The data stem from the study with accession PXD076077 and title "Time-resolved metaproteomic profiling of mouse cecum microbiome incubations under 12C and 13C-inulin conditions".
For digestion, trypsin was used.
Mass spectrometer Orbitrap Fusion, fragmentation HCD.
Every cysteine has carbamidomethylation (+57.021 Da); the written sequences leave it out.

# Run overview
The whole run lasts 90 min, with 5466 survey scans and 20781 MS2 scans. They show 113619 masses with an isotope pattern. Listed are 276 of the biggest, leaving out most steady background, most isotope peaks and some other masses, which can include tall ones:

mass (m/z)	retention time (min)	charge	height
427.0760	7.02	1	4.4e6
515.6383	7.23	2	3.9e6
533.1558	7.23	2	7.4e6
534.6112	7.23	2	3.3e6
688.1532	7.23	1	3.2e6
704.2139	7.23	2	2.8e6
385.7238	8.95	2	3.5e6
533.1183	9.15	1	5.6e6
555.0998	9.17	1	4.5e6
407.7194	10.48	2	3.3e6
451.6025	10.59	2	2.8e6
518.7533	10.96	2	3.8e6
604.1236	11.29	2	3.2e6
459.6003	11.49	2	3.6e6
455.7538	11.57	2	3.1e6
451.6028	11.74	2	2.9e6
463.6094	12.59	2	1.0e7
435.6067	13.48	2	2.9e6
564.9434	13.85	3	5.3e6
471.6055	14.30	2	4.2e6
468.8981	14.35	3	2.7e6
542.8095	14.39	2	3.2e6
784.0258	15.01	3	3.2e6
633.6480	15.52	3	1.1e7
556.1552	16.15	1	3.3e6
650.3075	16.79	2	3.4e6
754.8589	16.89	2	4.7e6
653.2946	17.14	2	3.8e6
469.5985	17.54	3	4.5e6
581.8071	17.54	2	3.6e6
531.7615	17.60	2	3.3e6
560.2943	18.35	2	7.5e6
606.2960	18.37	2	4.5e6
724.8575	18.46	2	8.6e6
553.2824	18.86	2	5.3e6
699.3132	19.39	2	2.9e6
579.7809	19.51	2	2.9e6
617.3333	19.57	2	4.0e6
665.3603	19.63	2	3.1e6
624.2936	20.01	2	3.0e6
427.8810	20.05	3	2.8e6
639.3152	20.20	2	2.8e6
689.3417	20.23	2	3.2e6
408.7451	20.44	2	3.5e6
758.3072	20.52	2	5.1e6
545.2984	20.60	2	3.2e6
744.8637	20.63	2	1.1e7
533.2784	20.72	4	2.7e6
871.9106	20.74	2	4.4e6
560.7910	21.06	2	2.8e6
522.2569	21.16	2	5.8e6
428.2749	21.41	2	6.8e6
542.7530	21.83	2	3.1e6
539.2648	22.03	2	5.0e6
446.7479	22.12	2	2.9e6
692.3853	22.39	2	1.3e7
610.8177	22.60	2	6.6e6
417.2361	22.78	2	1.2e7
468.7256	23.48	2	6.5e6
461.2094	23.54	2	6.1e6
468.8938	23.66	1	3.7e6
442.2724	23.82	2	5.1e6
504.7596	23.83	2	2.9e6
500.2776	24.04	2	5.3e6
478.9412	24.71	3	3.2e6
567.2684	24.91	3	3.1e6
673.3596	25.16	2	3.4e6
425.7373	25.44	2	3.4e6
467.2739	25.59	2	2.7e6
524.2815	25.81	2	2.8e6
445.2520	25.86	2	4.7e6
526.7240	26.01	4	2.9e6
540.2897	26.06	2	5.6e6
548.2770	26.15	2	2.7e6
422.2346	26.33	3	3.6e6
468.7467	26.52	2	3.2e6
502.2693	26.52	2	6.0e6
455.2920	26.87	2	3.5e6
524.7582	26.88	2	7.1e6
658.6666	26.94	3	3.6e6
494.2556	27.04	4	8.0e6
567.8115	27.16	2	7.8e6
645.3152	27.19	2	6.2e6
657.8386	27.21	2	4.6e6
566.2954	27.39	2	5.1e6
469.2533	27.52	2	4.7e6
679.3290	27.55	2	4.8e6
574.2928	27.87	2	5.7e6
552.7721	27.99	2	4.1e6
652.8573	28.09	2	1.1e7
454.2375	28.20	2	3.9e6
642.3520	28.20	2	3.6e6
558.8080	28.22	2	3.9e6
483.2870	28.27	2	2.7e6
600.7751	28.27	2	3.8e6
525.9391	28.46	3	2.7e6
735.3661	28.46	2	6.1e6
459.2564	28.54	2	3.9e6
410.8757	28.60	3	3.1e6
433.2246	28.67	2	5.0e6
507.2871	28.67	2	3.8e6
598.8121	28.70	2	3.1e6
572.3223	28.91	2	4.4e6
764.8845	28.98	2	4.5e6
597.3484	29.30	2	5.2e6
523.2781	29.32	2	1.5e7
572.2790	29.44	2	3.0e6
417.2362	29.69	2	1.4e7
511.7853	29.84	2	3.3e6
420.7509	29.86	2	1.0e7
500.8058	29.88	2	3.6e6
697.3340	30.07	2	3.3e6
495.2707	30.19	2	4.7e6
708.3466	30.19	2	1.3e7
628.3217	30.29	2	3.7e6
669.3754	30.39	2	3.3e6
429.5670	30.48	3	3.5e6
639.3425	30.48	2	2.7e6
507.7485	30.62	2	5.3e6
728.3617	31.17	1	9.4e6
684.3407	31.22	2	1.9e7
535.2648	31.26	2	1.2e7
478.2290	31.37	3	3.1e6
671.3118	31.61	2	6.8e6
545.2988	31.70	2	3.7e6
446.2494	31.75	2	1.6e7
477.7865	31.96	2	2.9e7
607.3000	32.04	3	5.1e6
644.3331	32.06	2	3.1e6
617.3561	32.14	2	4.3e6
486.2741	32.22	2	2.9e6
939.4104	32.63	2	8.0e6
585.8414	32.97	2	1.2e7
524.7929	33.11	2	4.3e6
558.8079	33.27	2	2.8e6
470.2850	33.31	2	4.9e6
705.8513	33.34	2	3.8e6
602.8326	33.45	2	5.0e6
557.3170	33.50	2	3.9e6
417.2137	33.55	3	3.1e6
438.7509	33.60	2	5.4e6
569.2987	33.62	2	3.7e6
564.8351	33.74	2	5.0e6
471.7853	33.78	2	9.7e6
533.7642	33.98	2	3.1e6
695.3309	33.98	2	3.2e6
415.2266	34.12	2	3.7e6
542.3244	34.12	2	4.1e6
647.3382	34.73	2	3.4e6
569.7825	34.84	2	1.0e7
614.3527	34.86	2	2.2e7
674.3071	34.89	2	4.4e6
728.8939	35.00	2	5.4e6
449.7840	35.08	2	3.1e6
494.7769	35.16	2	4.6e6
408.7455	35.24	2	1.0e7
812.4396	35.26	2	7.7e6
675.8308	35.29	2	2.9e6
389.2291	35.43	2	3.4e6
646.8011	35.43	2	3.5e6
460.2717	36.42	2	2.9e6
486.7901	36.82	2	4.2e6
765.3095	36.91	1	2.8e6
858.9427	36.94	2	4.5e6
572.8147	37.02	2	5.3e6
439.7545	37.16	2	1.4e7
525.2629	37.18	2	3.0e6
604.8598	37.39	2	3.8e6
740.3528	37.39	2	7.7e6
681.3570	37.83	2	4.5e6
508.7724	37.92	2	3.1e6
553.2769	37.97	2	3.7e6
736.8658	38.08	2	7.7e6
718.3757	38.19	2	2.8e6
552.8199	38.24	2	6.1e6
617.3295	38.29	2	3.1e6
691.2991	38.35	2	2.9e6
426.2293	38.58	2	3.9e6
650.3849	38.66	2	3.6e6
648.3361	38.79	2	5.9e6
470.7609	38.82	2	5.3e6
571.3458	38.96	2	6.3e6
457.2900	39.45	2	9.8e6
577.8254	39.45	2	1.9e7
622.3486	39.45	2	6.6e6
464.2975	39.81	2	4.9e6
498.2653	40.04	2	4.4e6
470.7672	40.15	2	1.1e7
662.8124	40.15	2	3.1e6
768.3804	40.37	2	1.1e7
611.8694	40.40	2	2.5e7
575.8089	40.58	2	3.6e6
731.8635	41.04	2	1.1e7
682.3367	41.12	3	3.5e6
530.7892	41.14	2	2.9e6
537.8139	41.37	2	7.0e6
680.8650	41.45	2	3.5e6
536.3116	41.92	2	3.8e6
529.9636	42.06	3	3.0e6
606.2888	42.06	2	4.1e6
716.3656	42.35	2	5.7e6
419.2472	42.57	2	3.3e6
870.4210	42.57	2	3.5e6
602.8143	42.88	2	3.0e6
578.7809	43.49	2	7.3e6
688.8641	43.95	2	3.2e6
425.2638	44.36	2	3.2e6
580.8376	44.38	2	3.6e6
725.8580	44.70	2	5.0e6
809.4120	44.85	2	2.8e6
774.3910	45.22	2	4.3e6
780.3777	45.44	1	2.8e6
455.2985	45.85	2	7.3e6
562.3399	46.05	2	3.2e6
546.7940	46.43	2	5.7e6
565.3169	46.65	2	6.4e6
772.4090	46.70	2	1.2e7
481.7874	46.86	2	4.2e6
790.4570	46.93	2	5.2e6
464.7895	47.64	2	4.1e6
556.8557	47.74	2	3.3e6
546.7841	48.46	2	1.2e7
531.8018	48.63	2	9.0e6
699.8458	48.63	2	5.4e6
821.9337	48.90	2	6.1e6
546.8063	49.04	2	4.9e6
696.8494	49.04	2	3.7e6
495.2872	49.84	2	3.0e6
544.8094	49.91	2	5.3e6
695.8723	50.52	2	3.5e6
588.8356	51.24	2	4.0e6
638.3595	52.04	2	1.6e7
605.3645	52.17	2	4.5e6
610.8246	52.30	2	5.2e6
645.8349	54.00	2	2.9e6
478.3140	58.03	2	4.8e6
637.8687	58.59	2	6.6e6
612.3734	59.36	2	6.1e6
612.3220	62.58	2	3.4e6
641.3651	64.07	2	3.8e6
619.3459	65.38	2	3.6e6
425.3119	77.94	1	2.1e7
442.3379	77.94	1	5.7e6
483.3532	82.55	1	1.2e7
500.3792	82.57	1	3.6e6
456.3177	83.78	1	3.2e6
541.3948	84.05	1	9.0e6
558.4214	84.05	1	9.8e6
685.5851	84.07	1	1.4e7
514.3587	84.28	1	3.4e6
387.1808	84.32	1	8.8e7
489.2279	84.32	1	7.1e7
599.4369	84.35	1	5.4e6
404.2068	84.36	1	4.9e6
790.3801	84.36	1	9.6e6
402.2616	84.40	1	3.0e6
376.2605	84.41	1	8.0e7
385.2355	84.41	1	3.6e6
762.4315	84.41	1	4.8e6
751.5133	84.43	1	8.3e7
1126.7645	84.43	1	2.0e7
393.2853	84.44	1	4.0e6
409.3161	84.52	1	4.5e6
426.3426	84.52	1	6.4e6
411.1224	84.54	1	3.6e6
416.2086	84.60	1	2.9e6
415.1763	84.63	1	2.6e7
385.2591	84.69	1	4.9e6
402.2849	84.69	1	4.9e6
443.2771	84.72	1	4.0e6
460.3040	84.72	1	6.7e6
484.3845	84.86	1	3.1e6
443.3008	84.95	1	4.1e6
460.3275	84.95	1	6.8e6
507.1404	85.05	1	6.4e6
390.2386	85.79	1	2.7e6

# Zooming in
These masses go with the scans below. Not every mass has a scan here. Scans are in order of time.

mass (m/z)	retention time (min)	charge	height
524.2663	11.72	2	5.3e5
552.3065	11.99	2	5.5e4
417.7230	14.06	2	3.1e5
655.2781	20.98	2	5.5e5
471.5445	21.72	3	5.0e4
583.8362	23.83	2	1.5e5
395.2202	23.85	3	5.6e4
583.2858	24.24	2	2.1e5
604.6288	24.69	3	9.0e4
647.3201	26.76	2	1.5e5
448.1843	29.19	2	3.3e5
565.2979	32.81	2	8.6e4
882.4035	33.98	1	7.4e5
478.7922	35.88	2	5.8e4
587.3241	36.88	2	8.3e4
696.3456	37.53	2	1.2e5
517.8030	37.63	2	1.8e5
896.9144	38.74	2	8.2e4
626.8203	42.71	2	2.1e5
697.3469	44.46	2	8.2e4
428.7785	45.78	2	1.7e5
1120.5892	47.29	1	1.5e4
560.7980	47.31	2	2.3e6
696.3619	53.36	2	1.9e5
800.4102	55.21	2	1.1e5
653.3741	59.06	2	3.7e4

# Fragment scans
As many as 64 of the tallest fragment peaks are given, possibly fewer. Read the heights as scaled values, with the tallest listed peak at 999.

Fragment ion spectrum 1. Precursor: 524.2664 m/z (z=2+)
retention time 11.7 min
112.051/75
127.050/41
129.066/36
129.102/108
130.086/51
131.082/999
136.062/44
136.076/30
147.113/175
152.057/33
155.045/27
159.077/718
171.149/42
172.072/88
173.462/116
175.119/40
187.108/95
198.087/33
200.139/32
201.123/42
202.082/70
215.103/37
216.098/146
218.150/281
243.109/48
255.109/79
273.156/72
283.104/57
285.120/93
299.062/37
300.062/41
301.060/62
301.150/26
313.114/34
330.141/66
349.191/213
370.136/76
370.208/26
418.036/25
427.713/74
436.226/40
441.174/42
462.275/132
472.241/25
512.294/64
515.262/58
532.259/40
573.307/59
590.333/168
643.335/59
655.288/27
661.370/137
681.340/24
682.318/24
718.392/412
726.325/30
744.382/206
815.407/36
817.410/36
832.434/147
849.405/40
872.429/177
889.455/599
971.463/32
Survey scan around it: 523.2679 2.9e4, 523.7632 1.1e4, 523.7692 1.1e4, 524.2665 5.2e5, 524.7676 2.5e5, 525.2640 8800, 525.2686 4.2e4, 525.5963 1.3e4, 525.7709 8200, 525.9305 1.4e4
Fragment assignments:
129.066  internal-AG
129.102  y1-H2O
130.086  y1-NH3
131.082  a2
147.113  y1
159.077  b2
172.072  internal-GN
198.087  b3-H2O
200.139  y2-H2O
201.123  y2-NH3
216.098  b3
218.150  y2
243.109  internal-AGN
313.114  b4-NH3
330.141  b4
349.191  y3
370.136  b5-NH3
370.208  internal-GAQL
441.174  b6-NH3
462.275  y4
472.241  y10-NH3^2+
515.262  prec-H2O^2+
573.307  y5-NH3
590.333  y5
661.370  y6
682.318  b8-NH3
718.392  y7
815.407  y8-NH3
832.434  y8
872.429  y9-NH3
889.455  y9
ID: SAGNGAQLMAK
Confidence: very high, 99%
Likely interfering peptide: SGGVTMSHLR [z=2] - y1 175.119, b3 202.082, b4 301.150, y4 512.294, y5 643.335, y6 744.382

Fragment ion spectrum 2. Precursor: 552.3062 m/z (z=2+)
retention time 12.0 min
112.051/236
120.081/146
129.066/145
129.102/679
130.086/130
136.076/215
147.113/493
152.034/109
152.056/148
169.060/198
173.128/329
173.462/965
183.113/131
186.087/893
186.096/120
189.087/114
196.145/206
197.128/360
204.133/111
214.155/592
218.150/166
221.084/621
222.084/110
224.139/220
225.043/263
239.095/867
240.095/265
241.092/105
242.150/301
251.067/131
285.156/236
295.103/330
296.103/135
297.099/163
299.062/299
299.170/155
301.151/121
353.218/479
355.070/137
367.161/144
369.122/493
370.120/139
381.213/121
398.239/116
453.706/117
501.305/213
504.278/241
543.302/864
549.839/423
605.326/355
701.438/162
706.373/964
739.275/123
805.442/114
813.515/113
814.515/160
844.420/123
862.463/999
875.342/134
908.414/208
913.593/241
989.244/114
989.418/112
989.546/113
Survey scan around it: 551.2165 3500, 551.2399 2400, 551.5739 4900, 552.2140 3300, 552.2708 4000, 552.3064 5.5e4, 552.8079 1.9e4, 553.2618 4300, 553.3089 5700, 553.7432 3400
Fragment assignments:
129.102  y1-H2O
130.086  y1-NH3
147.113  y1
214.155  a2
218.150  y2
224.139  b2-H2O
242.150  b2
299.170  b3
381.213  b4-NH3
398.239  b4
504.278  y5
543.302  prec-H2O^2+
605.326  y6
706.373  y7
805.442  y8
862.463  y9
ID: QLGVTTSAQAK
Confidence: very high, 99%

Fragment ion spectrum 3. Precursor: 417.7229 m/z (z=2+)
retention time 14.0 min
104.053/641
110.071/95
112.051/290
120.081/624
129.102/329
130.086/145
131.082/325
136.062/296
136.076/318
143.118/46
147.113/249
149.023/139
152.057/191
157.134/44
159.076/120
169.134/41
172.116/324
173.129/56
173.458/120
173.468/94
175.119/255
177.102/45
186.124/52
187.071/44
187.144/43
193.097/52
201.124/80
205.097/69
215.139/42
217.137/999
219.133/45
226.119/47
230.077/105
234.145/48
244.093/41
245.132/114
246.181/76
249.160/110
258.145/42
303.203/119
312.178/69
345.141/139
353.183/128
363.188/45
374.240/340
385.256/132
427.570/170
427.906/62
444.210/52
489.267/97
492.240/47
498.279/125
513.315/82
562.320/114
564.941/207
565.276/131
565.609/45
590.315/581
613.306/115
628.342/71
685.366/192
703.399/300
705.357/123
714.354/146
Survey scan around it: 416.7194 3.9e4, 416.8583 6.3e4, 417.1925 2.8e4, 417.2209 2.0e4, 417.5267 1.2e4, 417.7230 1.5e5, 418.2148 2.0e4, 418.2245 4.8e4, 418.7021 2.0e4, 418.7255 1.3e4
Fragment assignments:
104.053  imm(M)
129.102  y1-H2O
130.086  y1-NH3
147.113  y1
217.137  a2
244.093  internal-DAG
245.132  b2
246.181  y2
303.203  y3
345.141  internal-TDAG
374.240  y4
489.267  y5
590.315  y6
703.399  y7
ID: MLTDAGVK
Confidence: very high, 99%

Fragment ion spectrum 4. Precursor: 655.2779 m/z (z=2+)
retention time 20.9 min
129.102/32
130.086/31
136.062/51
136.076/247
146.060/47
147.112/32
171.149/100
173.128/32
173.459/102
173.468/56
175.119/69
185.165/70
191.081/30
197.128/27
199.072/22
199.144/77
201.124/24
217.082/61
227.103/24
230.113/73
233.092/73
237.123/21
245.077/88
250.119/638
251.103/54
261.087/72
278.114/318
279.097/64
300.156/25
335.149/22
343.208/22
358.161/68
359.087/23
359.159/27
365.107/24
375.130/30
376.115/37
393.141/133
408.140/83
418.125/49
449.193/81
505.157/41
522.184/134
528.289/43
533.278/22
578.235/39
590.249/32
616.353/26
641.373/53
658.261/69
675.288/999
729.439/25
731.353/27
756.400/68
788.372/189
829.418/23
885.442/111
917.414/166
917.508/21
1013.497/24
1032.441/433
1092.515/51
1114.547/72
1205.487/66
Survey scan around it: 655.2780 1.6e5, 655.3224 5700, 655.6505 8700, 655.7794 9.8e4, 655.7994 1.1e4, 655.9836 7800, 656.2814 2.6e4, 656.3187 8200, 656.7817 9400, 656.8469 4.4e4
Fragment assignments:
136.076  imm(Y)
175.119  y1
217.082  internal-DE-CO
227.103  internal-PE
245.077  internal-DE
250.119  a2
251.103  internal-YD-CO
261.087  b2-NH3
278.114  b2
279.097  internal-YD
335.149  y2
358.161  internal-DEL
375.130  b3-H2O
376.115  b3-NH3
393.141  b3
408.140  internal-YDE
449.193  y3
505.157  b4-NH3
522.184  b4
578.235  y4
658.261  y5-NH3
675.288  y5
788.372  y6
917.414  y7
1032.441  y8
ID: NYDELPENCR
Confidence: very high, 99%

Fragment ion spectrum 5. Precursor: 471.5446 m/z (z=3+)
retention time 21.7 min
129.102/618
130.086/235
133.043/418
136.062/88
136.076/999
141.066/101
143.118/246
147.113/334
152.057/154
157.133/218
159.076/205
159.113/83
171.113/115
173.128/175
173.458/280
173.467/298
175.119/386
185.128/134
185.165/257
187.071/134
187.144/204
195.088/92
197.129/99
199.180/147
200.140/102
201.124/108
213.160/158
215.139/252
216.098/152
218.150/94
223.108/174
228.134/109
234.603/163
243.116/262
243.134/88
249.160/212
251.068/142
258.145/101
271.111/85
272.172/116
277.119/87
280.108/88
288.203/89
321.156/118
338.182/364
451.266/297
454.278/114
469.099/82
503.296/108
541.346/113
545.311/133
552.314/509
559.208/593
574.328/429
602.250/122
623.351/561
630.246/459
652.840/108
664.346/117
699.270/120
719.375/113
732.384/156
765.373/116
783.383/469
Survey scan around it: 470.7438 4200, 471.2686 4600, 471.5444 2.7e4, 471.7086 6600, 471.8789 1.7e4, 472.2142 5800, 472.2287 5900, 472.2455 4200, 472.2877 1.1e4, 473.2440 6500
Fragment assignments:
133.043  imm(C(cam))
136.076  imm(Y)
175.119  y1
195.088  b2
280.108  b5^2+
321.156  y2-NH3
338.182  y2
451.266  y3
552.314  y4
559.208  b5
602.250  a6
623.351  y5
630.246  b6
765.373  y6-H2O
783.383  y6
ID: HGFCGACATIYR
Confidence: very high, 99%

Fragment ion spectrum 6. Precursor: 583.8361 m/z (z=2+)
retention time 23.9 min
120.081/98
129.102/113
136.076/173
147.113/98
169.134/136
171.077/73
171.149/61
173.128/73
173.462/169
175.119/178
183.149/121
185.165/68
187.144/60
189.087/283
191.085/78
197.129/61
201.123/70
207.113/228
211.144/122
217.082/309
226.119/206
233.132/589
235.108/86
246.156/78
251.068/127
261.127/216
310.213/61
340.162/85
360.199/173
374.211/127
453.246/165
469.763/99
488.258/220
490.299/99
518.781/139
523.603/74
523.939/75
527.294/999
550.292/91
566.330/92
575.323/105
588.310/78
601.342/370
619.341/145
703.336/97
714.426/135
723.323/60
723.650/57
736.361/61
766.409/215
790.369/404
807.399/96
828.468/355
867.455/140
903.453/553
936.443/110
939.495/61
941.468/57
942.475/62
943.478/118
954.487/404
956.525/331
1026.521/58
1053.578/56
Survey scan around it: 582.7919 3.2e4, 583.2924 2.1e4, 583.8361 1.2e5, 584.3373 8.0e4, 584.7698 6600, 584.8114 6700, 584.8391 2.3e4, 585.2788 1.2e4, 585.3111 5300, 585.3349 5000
Fragment assignments:
175.119  y1
183.149  a2
211.144  b2
340.162  internal-PQN
360.199  y3
453.246  b4
488.258  y4
518.781  y9-NH3^2+
527.294  y9^2+
566.330  b5
575.323  prec-NH3^2+
601.342  y5
714.426  y6
828.468  y7
939.495  y8-NH3
956.525  y8
1053.578  y9
ID: LPQNIIQGQR
Confidence: very high, 99%

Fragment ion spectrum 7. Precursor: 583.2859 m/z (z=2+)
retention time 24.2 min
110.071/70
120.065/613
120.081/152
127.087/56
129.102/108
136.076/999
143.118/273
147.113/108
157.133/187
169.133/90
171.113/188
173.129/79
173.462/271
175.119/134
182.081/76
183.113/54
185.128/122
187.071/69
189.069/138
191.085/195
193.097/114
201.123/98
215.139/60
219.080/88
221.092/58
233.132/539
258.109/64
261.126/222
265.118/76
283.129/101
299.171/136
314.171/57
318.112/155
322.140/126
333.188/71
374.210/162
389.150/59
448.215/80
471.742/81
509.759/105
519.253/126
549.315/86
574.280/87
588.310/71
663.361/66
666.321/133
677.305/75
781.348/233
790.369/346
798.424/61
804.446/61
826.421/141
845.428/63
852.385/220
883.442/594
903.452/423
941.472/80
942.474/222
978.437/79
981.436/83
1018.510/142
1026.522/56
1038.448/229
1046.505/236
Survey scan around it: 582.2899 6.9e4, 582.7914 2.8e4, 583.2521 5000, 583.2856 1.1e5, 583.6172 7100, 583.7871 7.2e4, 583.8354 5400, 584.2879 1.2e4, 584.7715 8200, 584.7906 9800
Fragment assignments:
110.071  imm(H)
120.065  y1
136.076  imm(Y)
143.118  a2
171.113  b2
265.118  y2-H2O
283.129  y2
299.171  b3
322.140  y3-H2O
549.315  b5
574.280  prec-H2O^2+
663.361  b7
798.424  a8
826.421  b8
883.442  b9
978.437  y9-NH3
1018.510  a10
1046.505  b10
ID: AVQLHGGYGYT
Confidence: high, 95%

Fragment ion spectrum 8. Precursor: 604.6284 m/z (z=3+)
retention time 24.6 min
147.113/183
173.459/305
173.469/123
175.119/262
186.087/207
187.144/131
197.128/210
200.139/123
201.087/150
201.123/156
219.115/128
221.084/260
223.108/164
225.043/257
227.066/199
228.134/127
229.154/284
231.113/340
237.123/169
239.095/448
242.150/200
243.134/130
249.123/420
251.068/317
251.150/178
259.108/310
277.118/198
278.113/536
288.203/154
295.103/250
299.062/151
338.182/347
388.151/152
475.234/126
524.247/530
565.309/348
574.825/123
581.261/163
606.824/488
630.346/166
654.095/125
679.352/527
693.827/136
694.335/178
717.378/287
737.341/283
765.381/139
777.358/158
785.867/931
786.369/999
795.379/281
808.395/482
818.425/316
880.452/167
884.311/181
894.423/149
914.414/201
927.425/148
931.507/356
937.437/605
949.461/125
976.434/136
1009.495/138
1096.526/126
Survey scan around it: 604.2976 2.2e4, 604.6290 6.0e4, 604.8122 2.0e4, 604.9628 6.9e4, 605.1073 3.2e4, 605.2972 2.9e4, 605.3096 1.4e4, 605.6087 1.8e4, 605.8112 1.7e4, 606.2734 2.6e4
Fragment assignments:
175.119  y1
242.150  b3
288.203  y2
524.247  y15^3+
693.827  y13^2+
694.335  y13^2+ iso1
737.341  y14^2+
777.358  y6
785.867  y15^2+
786.369  y15^2+ iso1
880.452  b11-H2O
914.414  y7
ID: AAVPSGASTGVHEACELR
Confidence: high, 90%

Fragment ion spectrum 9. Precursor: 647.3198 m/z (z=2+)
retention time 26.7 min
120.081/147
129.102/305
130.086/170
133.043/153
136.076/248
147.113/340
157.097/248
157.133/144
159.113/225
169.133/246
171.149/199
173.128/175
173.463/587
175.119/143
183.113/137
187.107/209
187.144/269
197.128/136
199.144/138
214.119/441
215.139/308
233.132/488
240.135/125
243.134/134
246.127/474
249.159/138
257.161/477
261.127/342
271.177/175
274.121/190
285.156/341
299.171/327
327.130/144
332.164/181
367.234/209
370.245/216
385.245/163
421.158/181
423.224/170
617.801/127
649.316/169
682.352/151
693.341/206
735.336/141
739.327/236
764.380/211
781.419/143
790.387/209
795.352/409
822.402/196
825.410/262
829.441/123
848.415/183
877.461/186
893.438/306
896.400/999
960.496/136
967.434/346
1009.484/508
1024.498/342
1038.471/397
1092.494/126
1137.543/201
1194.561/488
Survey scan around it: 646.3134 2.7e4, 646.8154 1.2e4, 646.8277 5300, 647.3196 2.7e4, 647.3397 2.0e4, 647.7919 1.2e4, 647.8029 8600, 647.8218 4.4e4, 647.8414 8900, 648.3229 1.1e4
Fragment assignments:
120.081  imm(F)
129.102  a2
130.086  y1-NH3
147.113  y1
157.097  b2
214.119  b3
257.161  a4
285.156  b4
299.171  internal-GGAL
423.224  y3
795.352  y6
896.400  y7
1009.484  y8
1137.543  y10
1194.561  y11
ID: VGGALTNEEFEK
Confidence: very high, 99%

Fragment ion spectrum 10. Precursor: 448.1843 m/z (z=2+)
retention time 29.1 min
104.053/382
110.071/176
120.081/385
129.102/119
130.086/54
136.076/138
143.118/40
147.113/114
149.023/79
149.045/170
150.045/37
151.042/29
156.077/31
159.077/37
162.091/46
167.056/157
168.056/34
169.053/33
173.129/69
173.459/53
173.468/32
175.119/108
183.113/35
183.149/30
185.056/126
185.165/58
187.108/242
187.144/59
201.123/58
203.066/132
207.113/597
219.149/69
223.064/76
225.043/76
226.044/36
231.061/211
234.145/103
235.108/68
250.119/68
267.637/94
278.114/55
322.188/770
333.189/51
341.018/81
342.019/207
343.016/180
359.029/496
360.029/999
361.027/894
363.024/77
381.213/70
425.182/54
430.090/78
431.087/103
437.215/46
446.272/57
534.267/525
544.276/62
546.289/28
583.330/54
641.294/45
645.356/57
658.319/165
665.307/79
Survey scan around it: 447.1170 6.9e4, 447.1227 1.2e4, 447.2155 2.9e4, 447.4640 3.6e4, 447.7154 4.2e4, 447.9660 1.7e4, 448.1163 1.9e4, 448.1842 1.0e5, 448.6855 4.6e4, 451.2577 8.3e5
Fragment assignments:
104.053  imm(M)
120.081  imm(F)
175.119  y1
203.066  a2
231.061  b2
267.637  y4^2+
322.188  y2
437.215  y3
534.267  y4
665.307  y5
ID: DDMPDFR
Confidence: high, 95%

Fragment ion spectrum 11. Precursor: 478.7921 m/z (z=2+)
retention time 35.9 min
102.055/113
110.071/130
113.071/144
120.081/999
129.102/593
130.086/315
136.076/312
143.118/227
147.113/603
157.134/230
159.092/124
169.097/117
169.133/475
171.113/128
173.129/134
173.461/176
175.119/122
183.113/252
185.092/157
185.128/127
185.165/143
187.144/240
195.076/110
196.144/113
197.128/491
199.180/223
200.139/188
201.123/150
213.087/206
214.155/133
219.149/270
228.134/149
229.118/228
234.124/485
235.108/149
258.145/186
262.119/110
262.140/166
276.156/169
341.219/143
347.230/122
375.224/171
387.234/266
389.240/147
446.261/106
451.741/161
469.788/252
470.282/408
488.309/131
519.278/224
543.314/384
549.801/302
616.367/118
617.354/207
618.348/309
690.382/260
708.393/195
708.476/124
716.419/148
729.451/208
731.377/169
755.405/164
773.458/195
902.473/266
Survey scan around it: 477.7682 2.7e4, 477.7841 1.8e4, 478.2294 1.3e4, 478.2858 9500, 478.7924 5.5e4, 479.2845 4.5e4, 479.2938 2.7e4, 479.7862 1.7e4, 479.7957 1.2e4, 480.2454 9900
Fragment assignments: no ion series assigned
ID: none found

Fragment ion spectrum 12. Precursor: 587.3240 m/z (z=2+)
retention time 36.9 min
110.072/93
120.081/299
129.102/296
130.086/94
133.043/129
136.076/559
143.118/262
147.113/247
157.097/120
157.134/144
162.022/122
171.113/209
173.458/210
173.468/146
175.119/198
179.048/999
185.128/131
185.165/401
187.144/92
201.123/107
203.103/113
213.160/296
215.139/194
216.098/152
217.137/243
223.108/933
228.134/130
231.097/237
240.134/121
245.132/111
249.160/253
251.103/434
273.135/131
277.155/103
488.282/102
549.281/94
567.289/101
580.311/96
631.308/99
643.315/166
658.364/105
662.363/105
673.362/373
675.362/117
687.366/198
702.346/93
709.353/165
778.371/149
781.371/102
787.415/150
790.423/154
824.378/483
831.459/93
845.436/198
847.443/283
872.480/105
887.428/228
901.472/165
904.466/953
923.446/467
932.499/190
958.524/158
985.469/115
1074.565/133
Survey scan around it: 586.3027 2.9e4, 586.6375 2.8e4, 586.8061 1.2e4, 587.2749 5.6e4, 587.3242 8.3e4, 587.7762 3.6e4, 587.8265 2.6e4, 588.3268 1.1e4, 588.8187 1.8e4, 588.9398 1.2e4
Fragment assignments:
129.102  a2
133.043  imm(C(cam))
157.097  b2
175.119  y1
549.281  y4
662.363  y5
790.423  y7
847.443  y8
904.466  y9
1074.565  y11
ID: VGIGGGAICITR
Confidence: very high, 99%

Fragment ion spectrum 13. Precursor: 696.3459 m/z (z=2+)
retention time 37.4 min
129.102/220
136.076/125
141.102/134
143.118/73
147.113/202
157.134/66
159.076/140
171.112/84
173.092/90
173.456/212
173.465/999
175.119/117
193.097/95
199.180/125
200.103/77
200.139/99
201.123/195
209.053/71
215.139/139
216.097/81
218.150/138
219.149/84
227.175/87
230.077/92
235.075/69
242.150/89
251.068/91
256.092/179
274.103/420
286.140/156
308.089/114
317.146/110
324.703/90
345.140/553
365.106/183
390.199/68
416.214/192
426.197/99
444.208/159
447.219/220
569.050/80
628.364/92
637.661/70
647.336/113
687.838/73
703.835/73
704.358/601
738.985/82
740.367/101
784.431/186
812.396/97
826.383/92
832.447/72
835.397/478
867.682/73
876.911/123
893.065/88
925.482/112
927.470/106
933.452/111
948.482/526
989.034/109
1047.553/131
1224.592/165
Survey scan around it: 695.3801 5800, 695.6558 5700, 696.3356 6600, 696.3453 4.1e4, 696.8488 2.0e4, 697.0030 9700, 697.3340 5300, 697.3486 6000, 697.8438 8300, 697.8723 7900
Fragment assignments:
129.102  y1-H2O
143.118  internal-AV-CO
147.113  y1
159.076  b2
171.112  internal-AV
200.139  y2-H2O
201.123  y2-NH3
218.150  y2
230.077  internal-GGD
256.092  b3-H2O
274.103  b3
286.140  internal-DAV
317.146  a4
345.140  b4
390.199  y4
416.214  a5
426.197  b5-H2O
444.208  b5
447.219  y5
647.336  y7
687.838  prec-NH3^2+
704.358  y8
835.397  y9
948.482  y10
1047.553  y11
ID: ASDAVLMGSIGGDAK
Confidence: very high, 99%

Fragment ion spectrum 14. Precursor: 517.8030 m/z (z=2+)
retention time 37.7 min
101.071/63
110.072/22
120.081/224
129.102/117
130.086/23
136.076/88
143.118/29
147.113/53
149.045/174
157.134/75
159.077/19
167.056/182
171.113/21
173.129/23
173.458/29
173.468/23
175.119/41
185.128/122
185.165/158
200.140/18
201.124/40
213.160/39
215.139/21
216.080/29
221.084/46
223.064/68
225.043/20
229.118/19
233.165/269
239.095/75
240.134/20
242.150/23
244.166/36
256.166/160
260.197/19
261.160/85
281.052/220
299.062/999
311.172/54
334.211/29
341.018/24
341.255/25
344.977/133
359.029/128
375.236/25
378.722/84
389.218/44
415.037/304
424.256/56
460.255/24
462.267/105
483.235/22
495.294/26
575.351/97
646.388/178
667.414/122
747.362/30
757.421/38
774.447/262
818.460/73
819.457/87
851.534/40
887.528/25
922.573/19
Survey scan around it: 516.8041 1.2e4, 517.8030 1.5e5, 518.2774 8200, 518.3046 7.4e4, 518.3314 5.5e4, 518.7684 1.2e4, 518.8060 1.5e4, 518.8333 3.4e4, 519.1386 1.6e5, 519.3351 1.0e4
Fragment assignments:
101.071  imm(Q)
120.081  imm(F)
175.119  y1
233.165  a2
261.160  b2
375.236  y3
378.722  y7-H2O^2+
389.218  b3
460.255  b4
462.267  y4
575.351  y5
646.388  y6
757.421  y7-NH3
774.447  y7
887.528  y8
ID: FLQALSTVR
Confidence: very high, 99%

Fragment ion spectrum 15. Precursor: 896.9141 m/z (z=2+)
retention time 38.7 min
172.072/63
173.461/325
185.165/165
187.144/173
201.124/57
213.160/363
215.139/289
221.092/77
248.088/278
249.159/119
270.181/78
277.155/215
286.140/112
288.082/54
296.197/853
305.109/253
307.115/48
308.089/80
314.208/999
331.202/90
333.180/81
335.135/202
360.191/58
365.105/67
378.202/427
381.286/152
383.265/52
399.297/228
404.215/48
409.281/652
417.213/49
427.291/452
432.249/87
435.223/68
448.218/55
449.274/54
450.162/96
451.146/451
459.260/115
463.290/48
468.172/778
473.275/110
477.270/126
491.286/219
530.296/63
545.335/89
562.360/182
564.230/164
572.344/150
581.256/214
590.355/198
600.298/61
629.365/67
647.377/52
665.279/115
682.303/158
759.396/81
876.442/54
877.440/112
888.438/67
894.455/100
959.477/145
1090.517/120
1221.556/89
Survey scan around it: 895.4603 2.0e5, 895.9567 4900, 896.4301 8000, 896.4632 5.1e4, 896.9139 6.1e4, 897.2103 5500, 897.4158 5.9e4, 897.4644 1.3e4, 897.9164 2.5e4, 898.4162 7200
Fragment assignments:
286.140  b3
333.180  y3
404.215  y4
759.396  y8
888.438  y9
959.477  y10
1090.517  y11
1221.556  y12
ID: IGDANTMMAEGGIQAADK
Confidence: high, 90%

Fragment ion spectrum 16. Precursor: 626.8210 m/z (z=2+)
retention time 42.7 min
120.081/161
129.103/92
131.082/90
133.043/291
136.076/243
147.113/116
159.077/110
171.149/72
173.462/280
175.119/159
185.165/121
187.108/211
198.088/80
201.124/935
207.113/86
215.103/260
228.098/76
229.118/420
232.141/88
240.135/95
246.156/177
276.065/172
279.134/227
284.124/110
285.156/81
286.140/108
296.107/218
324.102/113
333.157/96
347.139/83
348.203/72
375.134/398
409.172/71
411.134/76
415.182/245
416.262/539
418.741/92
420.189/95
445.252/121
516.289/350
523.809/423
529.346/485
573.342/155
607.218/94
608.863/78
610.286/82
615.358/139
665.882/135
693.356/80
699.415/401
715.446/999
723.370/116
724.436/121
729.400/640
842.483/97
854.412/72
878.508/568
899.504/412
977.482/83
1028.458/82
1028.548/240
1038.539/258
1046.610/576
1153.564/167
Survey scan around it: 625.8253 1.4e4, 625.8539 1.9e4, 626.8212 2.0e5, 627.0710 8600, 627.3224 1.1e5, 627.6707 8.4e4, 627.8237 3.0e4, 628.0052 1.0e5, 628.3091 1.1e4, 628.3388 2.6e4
Fragment assignments:
133.043  imm(C(cam))
136.076  imm(Y)
175.119  y1
187.108  a2
215.103  b2
246.156  y2
347.139  a3
375.134  b3
411.134  internal-CYS
416.262  y4
529.346  y5
607.218  b5-H2O
715.446  y7
878.508  y8
1038.539  y9
1153.564  y10
ID: VDCYSVIGIAR
Confidence: moderate, 75%
Runners-up: VDCYSVLGIAR [very low, 20%]
The sequence fits with Ile and with Leu.

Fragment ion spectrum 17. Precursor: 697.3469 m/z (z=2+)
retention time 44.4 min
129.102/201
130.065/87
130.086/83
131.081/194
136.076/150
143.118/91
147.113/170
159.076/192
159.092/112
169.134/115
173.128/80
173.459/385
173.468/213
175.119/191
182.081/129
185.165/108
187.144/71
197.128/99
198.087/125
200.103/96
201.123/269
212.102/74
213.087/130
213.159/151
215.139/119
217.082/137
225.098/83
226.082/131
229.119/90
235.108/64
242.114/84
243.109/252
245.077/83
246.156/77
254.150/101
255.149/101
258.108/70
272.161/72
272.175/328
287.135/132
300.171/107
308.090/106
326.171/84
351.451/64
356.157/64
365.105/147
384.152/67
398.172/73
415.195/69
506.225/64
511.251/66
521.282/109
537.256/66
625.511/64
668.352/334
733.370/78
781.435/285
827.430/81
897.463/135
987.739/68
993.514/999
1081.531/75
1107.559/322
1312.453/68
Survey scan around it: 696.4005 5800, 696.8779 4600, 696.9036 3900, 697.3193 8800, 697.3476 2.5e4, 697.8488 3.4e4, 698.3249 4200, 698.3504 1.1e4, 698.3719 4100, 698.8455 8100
Fragment assignments:
131.081  a2
159.076  b2
175.119  y1
246.156  y2
287.135  b3
326.171  internal-PDI
384.152  b4-NH3
521.282  y4
668.352  y5
781.435  y6
993.514  y8
1107.559  y9
ID: SAQNPDIFFQAR
Confidence: very high, 99%

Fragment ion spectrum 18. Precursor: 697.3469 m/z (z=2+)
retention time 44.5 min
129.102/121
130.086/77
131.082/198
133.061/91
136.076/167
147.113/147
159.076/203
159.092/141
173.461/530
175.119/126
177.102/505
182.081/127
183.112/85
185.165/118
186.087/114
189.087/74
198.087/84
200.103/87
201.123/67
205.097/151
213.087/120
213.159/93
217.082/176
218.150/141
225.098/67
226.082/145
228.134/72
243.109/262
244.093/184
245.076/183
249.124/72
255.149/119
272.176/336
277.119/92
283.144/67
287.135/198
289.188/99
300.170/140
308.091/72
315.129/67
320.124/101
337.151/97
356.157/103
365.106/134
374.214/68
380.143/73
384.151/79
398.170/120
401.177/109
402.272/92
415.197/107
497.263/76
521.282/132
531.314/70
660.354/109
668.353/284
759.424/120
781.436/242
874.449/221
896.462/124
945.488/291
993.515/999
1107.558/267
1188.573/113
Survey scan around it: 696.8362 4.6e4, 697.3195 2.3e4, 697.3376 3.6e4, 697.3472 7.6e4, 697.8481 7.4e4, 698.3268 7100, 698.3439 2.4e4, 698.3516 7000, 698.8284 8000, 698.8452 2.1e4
Same precursor as scan 17 and at about the same time. The peaks in common include scan 17's b2, b3, y1, y4, y5, y6, y8 and y9.
Fragment assignments:
131.082  a2
159.076  b2
175.119  y1
287.135  b3
374.214  y3
384.151  b4-NH3
401.177  b4
497.263  y8^2+
521.282  y4
668.353  y5
781.436  y6
896.462  y7
993.515  y8
1107.558  y9
ID: SAQNPDIFFQAR
Confidence: very high, 99%

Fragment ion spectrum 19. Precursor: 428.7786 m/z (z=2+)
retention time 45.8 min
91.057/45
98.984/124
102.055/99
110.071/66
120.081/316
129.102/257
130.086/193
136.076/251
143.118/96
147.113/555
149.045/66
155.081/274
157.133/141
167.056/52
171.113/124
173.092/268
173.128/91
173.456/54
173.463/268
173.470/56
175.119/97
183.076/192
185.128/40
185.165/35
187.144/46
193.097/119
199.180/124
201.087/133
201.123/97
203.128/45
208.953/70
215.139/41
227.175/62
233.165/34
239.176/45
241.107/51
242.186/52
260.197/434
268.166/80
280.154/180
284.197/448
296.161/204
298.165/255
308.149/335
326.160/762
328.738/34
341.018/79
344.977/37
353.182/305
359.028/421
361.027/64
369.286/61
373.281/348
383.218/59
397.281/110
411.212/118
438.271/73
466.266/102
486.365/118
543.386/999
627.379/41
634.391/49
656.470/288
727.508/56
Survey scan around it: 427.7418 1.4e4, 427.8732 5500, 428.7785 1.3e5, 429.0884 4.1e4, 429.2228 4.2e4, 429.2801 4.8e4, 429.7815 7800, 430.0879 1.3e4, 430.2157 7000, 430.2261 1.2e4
Fragment assignments:
102.055  a1
129.102  y1-H2O
130.086  y1-NH3
143.118  internal-LG-CO
147.113  y1
157.133  internal-AL-CO
171.113  internal-LG
173.092  a2
183.076  b2-H2O
185.128  internal-AL
199.180  internal-LL-CO
201.087  b2
227.175  internal-LL
242.186  y2-H2O
260.197  y2
284.197  internal-LGL
296.161  b3-H2O
328.738  y6^2+
353.182  b4-H2O
373.281  y3
397.281  internal-LGLL
466.266  b5-H2O
486.365  y4
543.386  y5
656.470  y6
727.508  y7
ID: EALGLLLK
Confidence: very high, 99%

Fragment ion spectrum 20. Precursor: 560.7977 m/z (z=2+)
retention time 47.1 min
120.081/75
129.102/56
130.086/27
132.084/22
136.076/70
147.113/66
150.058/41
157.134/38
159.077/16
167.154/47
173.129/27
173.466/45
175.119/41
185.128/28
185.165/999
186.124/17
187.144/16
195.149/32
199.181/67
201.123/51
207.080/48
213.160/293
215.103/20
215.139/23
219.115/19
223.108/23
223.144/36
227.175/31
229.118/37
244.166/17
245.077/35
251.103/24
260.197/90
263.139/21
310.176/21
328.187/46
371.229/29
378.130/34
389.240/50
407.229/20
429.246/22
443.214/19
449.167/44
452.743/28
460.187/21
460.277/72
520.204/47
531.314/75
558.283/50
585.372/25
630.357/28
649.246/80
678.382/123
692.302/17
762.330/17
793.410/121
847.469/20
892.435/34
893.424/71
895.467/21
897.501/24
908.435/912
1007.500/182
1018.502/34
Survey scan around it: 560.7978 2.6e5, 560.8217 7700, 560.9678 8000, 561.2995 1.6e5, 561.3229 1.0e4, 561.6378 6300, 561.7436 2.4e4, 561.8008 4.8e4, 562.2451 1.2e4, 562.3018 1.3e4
Fragment assignments:
120.081  imm(F)
129.102  y1-H2O
130.086  y1-NH3
147.113  y1
185.165  a2
195.149  b2-H2O
213.160  b2
215.103  internal-VD
219.115  internal-FA
260.197  y2
310.176  b3-H2O
328.187  b3
371.229  y3-H2O
378.130  internal-DDF
389.240  y3
443.214  b4
449.167  internal-DDFA
460.277  y4
531.314  y5
678.382  y6
793.410  y7
908.435  y8
1007.500  y9
ID: LVDDFAAELK
Confidence: very high, 99%

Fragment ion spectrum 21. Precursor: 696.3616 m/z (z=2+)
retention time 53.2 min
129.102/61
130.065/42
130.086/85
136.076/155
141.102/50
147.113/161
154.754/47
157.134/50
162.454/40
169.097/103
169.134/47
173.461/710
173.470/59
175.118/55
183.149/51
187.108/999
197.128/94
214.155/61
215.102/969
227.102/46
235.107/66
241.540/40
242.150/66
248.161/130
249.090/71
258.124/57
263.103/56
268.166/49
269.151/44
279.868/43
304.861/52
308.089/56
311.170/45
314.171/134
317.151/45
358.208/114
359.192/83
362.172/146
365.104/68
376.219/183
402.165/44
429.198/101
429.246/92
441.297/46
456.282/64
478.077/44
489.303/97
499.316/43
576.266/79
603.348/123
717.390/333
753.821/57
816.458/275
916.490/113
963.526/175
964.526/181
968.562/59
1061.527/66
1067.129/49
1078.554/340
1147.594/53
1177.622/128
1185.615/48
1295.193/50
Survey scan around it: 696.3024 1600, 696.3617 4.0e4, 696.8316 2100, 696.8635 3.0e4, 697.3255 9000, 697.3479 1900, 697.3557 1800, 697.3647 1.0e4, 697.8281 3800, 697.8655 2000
Fragment assignments:
129.102  y1-H2O
130.086  y1-NH3
147.113  y1
187.108  a2
214.155  internal-IQ-CO
215.102  b2
235.107  internal-DF-CO
242.150  internal-IQ
248.161  y2
263.103  internal-DF
314.171  b3
358.208  y3-H2O
362.172  internal-VDF
376.219  y3
429.198  b4
489.303  y4
576.266  b5
603.348  y5
717.390  y6
816.458  y7
963.526  y8
964.526  y8 iso1
1061.527  y9-NH3
1078.554  y9
1177.622  y10
ID: DVVDFVNNIQTK
Confidence: very high, 99%

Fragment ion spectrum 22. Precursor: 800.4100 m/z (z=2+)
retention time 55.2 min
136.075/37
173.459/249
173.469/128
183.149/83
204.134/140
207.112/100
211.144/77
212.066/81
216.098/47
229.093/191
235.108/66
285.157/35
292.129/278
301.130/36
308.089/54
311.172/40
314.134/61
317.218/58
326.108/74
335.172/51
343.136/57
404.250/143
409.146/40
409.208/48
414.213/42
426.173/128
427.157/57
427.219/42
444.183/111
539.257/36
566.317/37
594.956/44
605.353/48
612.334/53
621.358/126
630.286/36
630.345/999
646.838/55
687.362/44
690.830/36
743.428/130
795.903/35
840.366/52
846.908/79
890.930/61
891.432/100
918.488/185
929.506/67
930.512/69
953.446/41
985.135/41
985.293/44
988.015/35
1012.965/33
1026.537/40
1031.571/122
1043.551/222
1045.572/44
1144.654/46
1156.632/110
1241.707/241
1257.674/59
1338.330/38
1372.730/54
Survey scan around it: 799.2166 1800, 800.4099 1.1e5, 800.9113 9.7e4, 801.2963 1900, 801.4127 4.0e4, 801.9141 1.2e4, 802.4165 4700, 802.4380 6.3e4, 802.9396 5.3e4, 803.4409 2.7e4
Fragment assignments:
183.149  internal-IP-CO
204.134  y2
211.144  internal-IP
212.066  b2-NH3
216.098  internal-NT
229.093  b2
301.130  internal-NW
314.134  internal-PES
317.218  y3
326.108  b3-NH3
343.136  b3
404.250  y4
414.213  internal-INW
426.173  b4-H2O
427.157  b4-NH3
427.219  internal-IPES
444.183  b4
539.257  b5-H2O
612.334  y6-H2O
630.345  y6
743.428  y7
840.366  b7-NH3
929.506  y8
930.512  y8 iso1
953.446  b8-NH3
1043.551  y9
1156.632  y10
1257.674  y11
ID: NNNTINWIPESIGK
Confidence: very high, 99%

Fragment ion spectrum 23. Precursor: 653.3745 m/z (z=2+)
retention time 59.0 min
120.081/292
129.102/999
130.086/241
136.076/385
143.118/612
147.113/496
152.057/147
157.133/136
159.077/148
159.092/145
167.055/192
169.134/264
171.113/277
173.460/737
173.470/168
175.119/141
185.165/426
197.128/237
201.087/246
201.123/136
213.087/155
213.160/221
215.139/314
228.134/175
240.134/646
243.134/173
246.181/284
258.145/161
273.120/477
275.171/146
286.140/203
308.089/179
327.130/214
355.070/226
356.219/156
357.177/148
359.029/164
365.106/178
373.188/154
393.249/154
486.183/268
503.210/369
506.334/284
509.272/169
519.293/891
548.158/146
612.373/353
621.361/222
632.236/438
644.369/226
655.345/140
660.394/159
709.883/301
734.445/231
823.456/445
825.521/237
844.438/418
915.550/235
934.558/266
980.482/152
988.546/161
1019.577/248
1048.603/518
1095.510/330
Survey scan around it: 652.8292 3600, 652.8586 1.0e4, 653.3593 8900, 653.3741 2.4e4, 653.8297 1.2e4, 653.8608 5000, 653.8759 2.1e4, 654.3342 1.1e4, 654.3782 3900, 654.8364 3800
Fragment assignments:
120.081  imm(F)
129.102  y1-H2O
130.086  y1-NH3
147.113  y1
240.134  b2-H2O
246.181  y2
258.145  b2
393.249  y3
506.334  y4
621.361  y5
644.369  prec-H2O^2+
734.445  y6
934.558  y8
1048.603  y9
ID: EKNSLIDLFVK
Confidence: very high, 99%

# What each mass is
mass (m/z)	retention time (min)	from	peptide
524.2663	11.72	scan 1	SAGNGAQLMAK
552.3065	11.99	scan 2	QLGVTTSAQAK
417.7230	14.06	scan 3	MLTDAGVK
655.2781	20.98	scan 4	NYDELPENCR
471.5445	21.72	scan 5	HGFCGACATIYR
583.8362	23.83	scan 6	LPQNIIQGQR
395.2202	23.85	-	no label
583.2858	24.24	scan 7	AVQLHGGYGYT
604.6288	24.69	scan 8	AAVPSGASTGVHEACELR
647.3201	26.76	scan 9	VGGALTNEEFEK
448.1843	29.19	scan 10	DDMPDFR
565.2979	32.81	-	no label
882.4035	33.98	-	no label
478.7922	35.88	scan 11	no label
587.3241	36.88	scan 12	VGIGGGAICITR
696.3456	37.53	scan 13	ASDAVLMGSIGGDAK
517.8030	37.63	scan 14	FLQALSTVR
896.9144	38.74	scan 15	IGDANTMMAEGGIQAADK
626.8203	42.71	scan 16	VDCYSVIGIAR (I or L uncertain)
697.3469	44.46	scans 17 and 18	SAQNPDIFFQAR
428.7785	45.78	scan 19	EALGLLLK
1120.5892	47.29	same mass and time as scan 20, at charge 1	LVDDFAAELK
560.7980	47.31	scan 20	LVDDFAAELK
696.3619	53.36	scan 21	DVVDFVNNIQTK
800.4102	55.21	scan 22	NNNTINWIPESIGK
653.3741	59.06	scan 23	EKNSLIDLFVK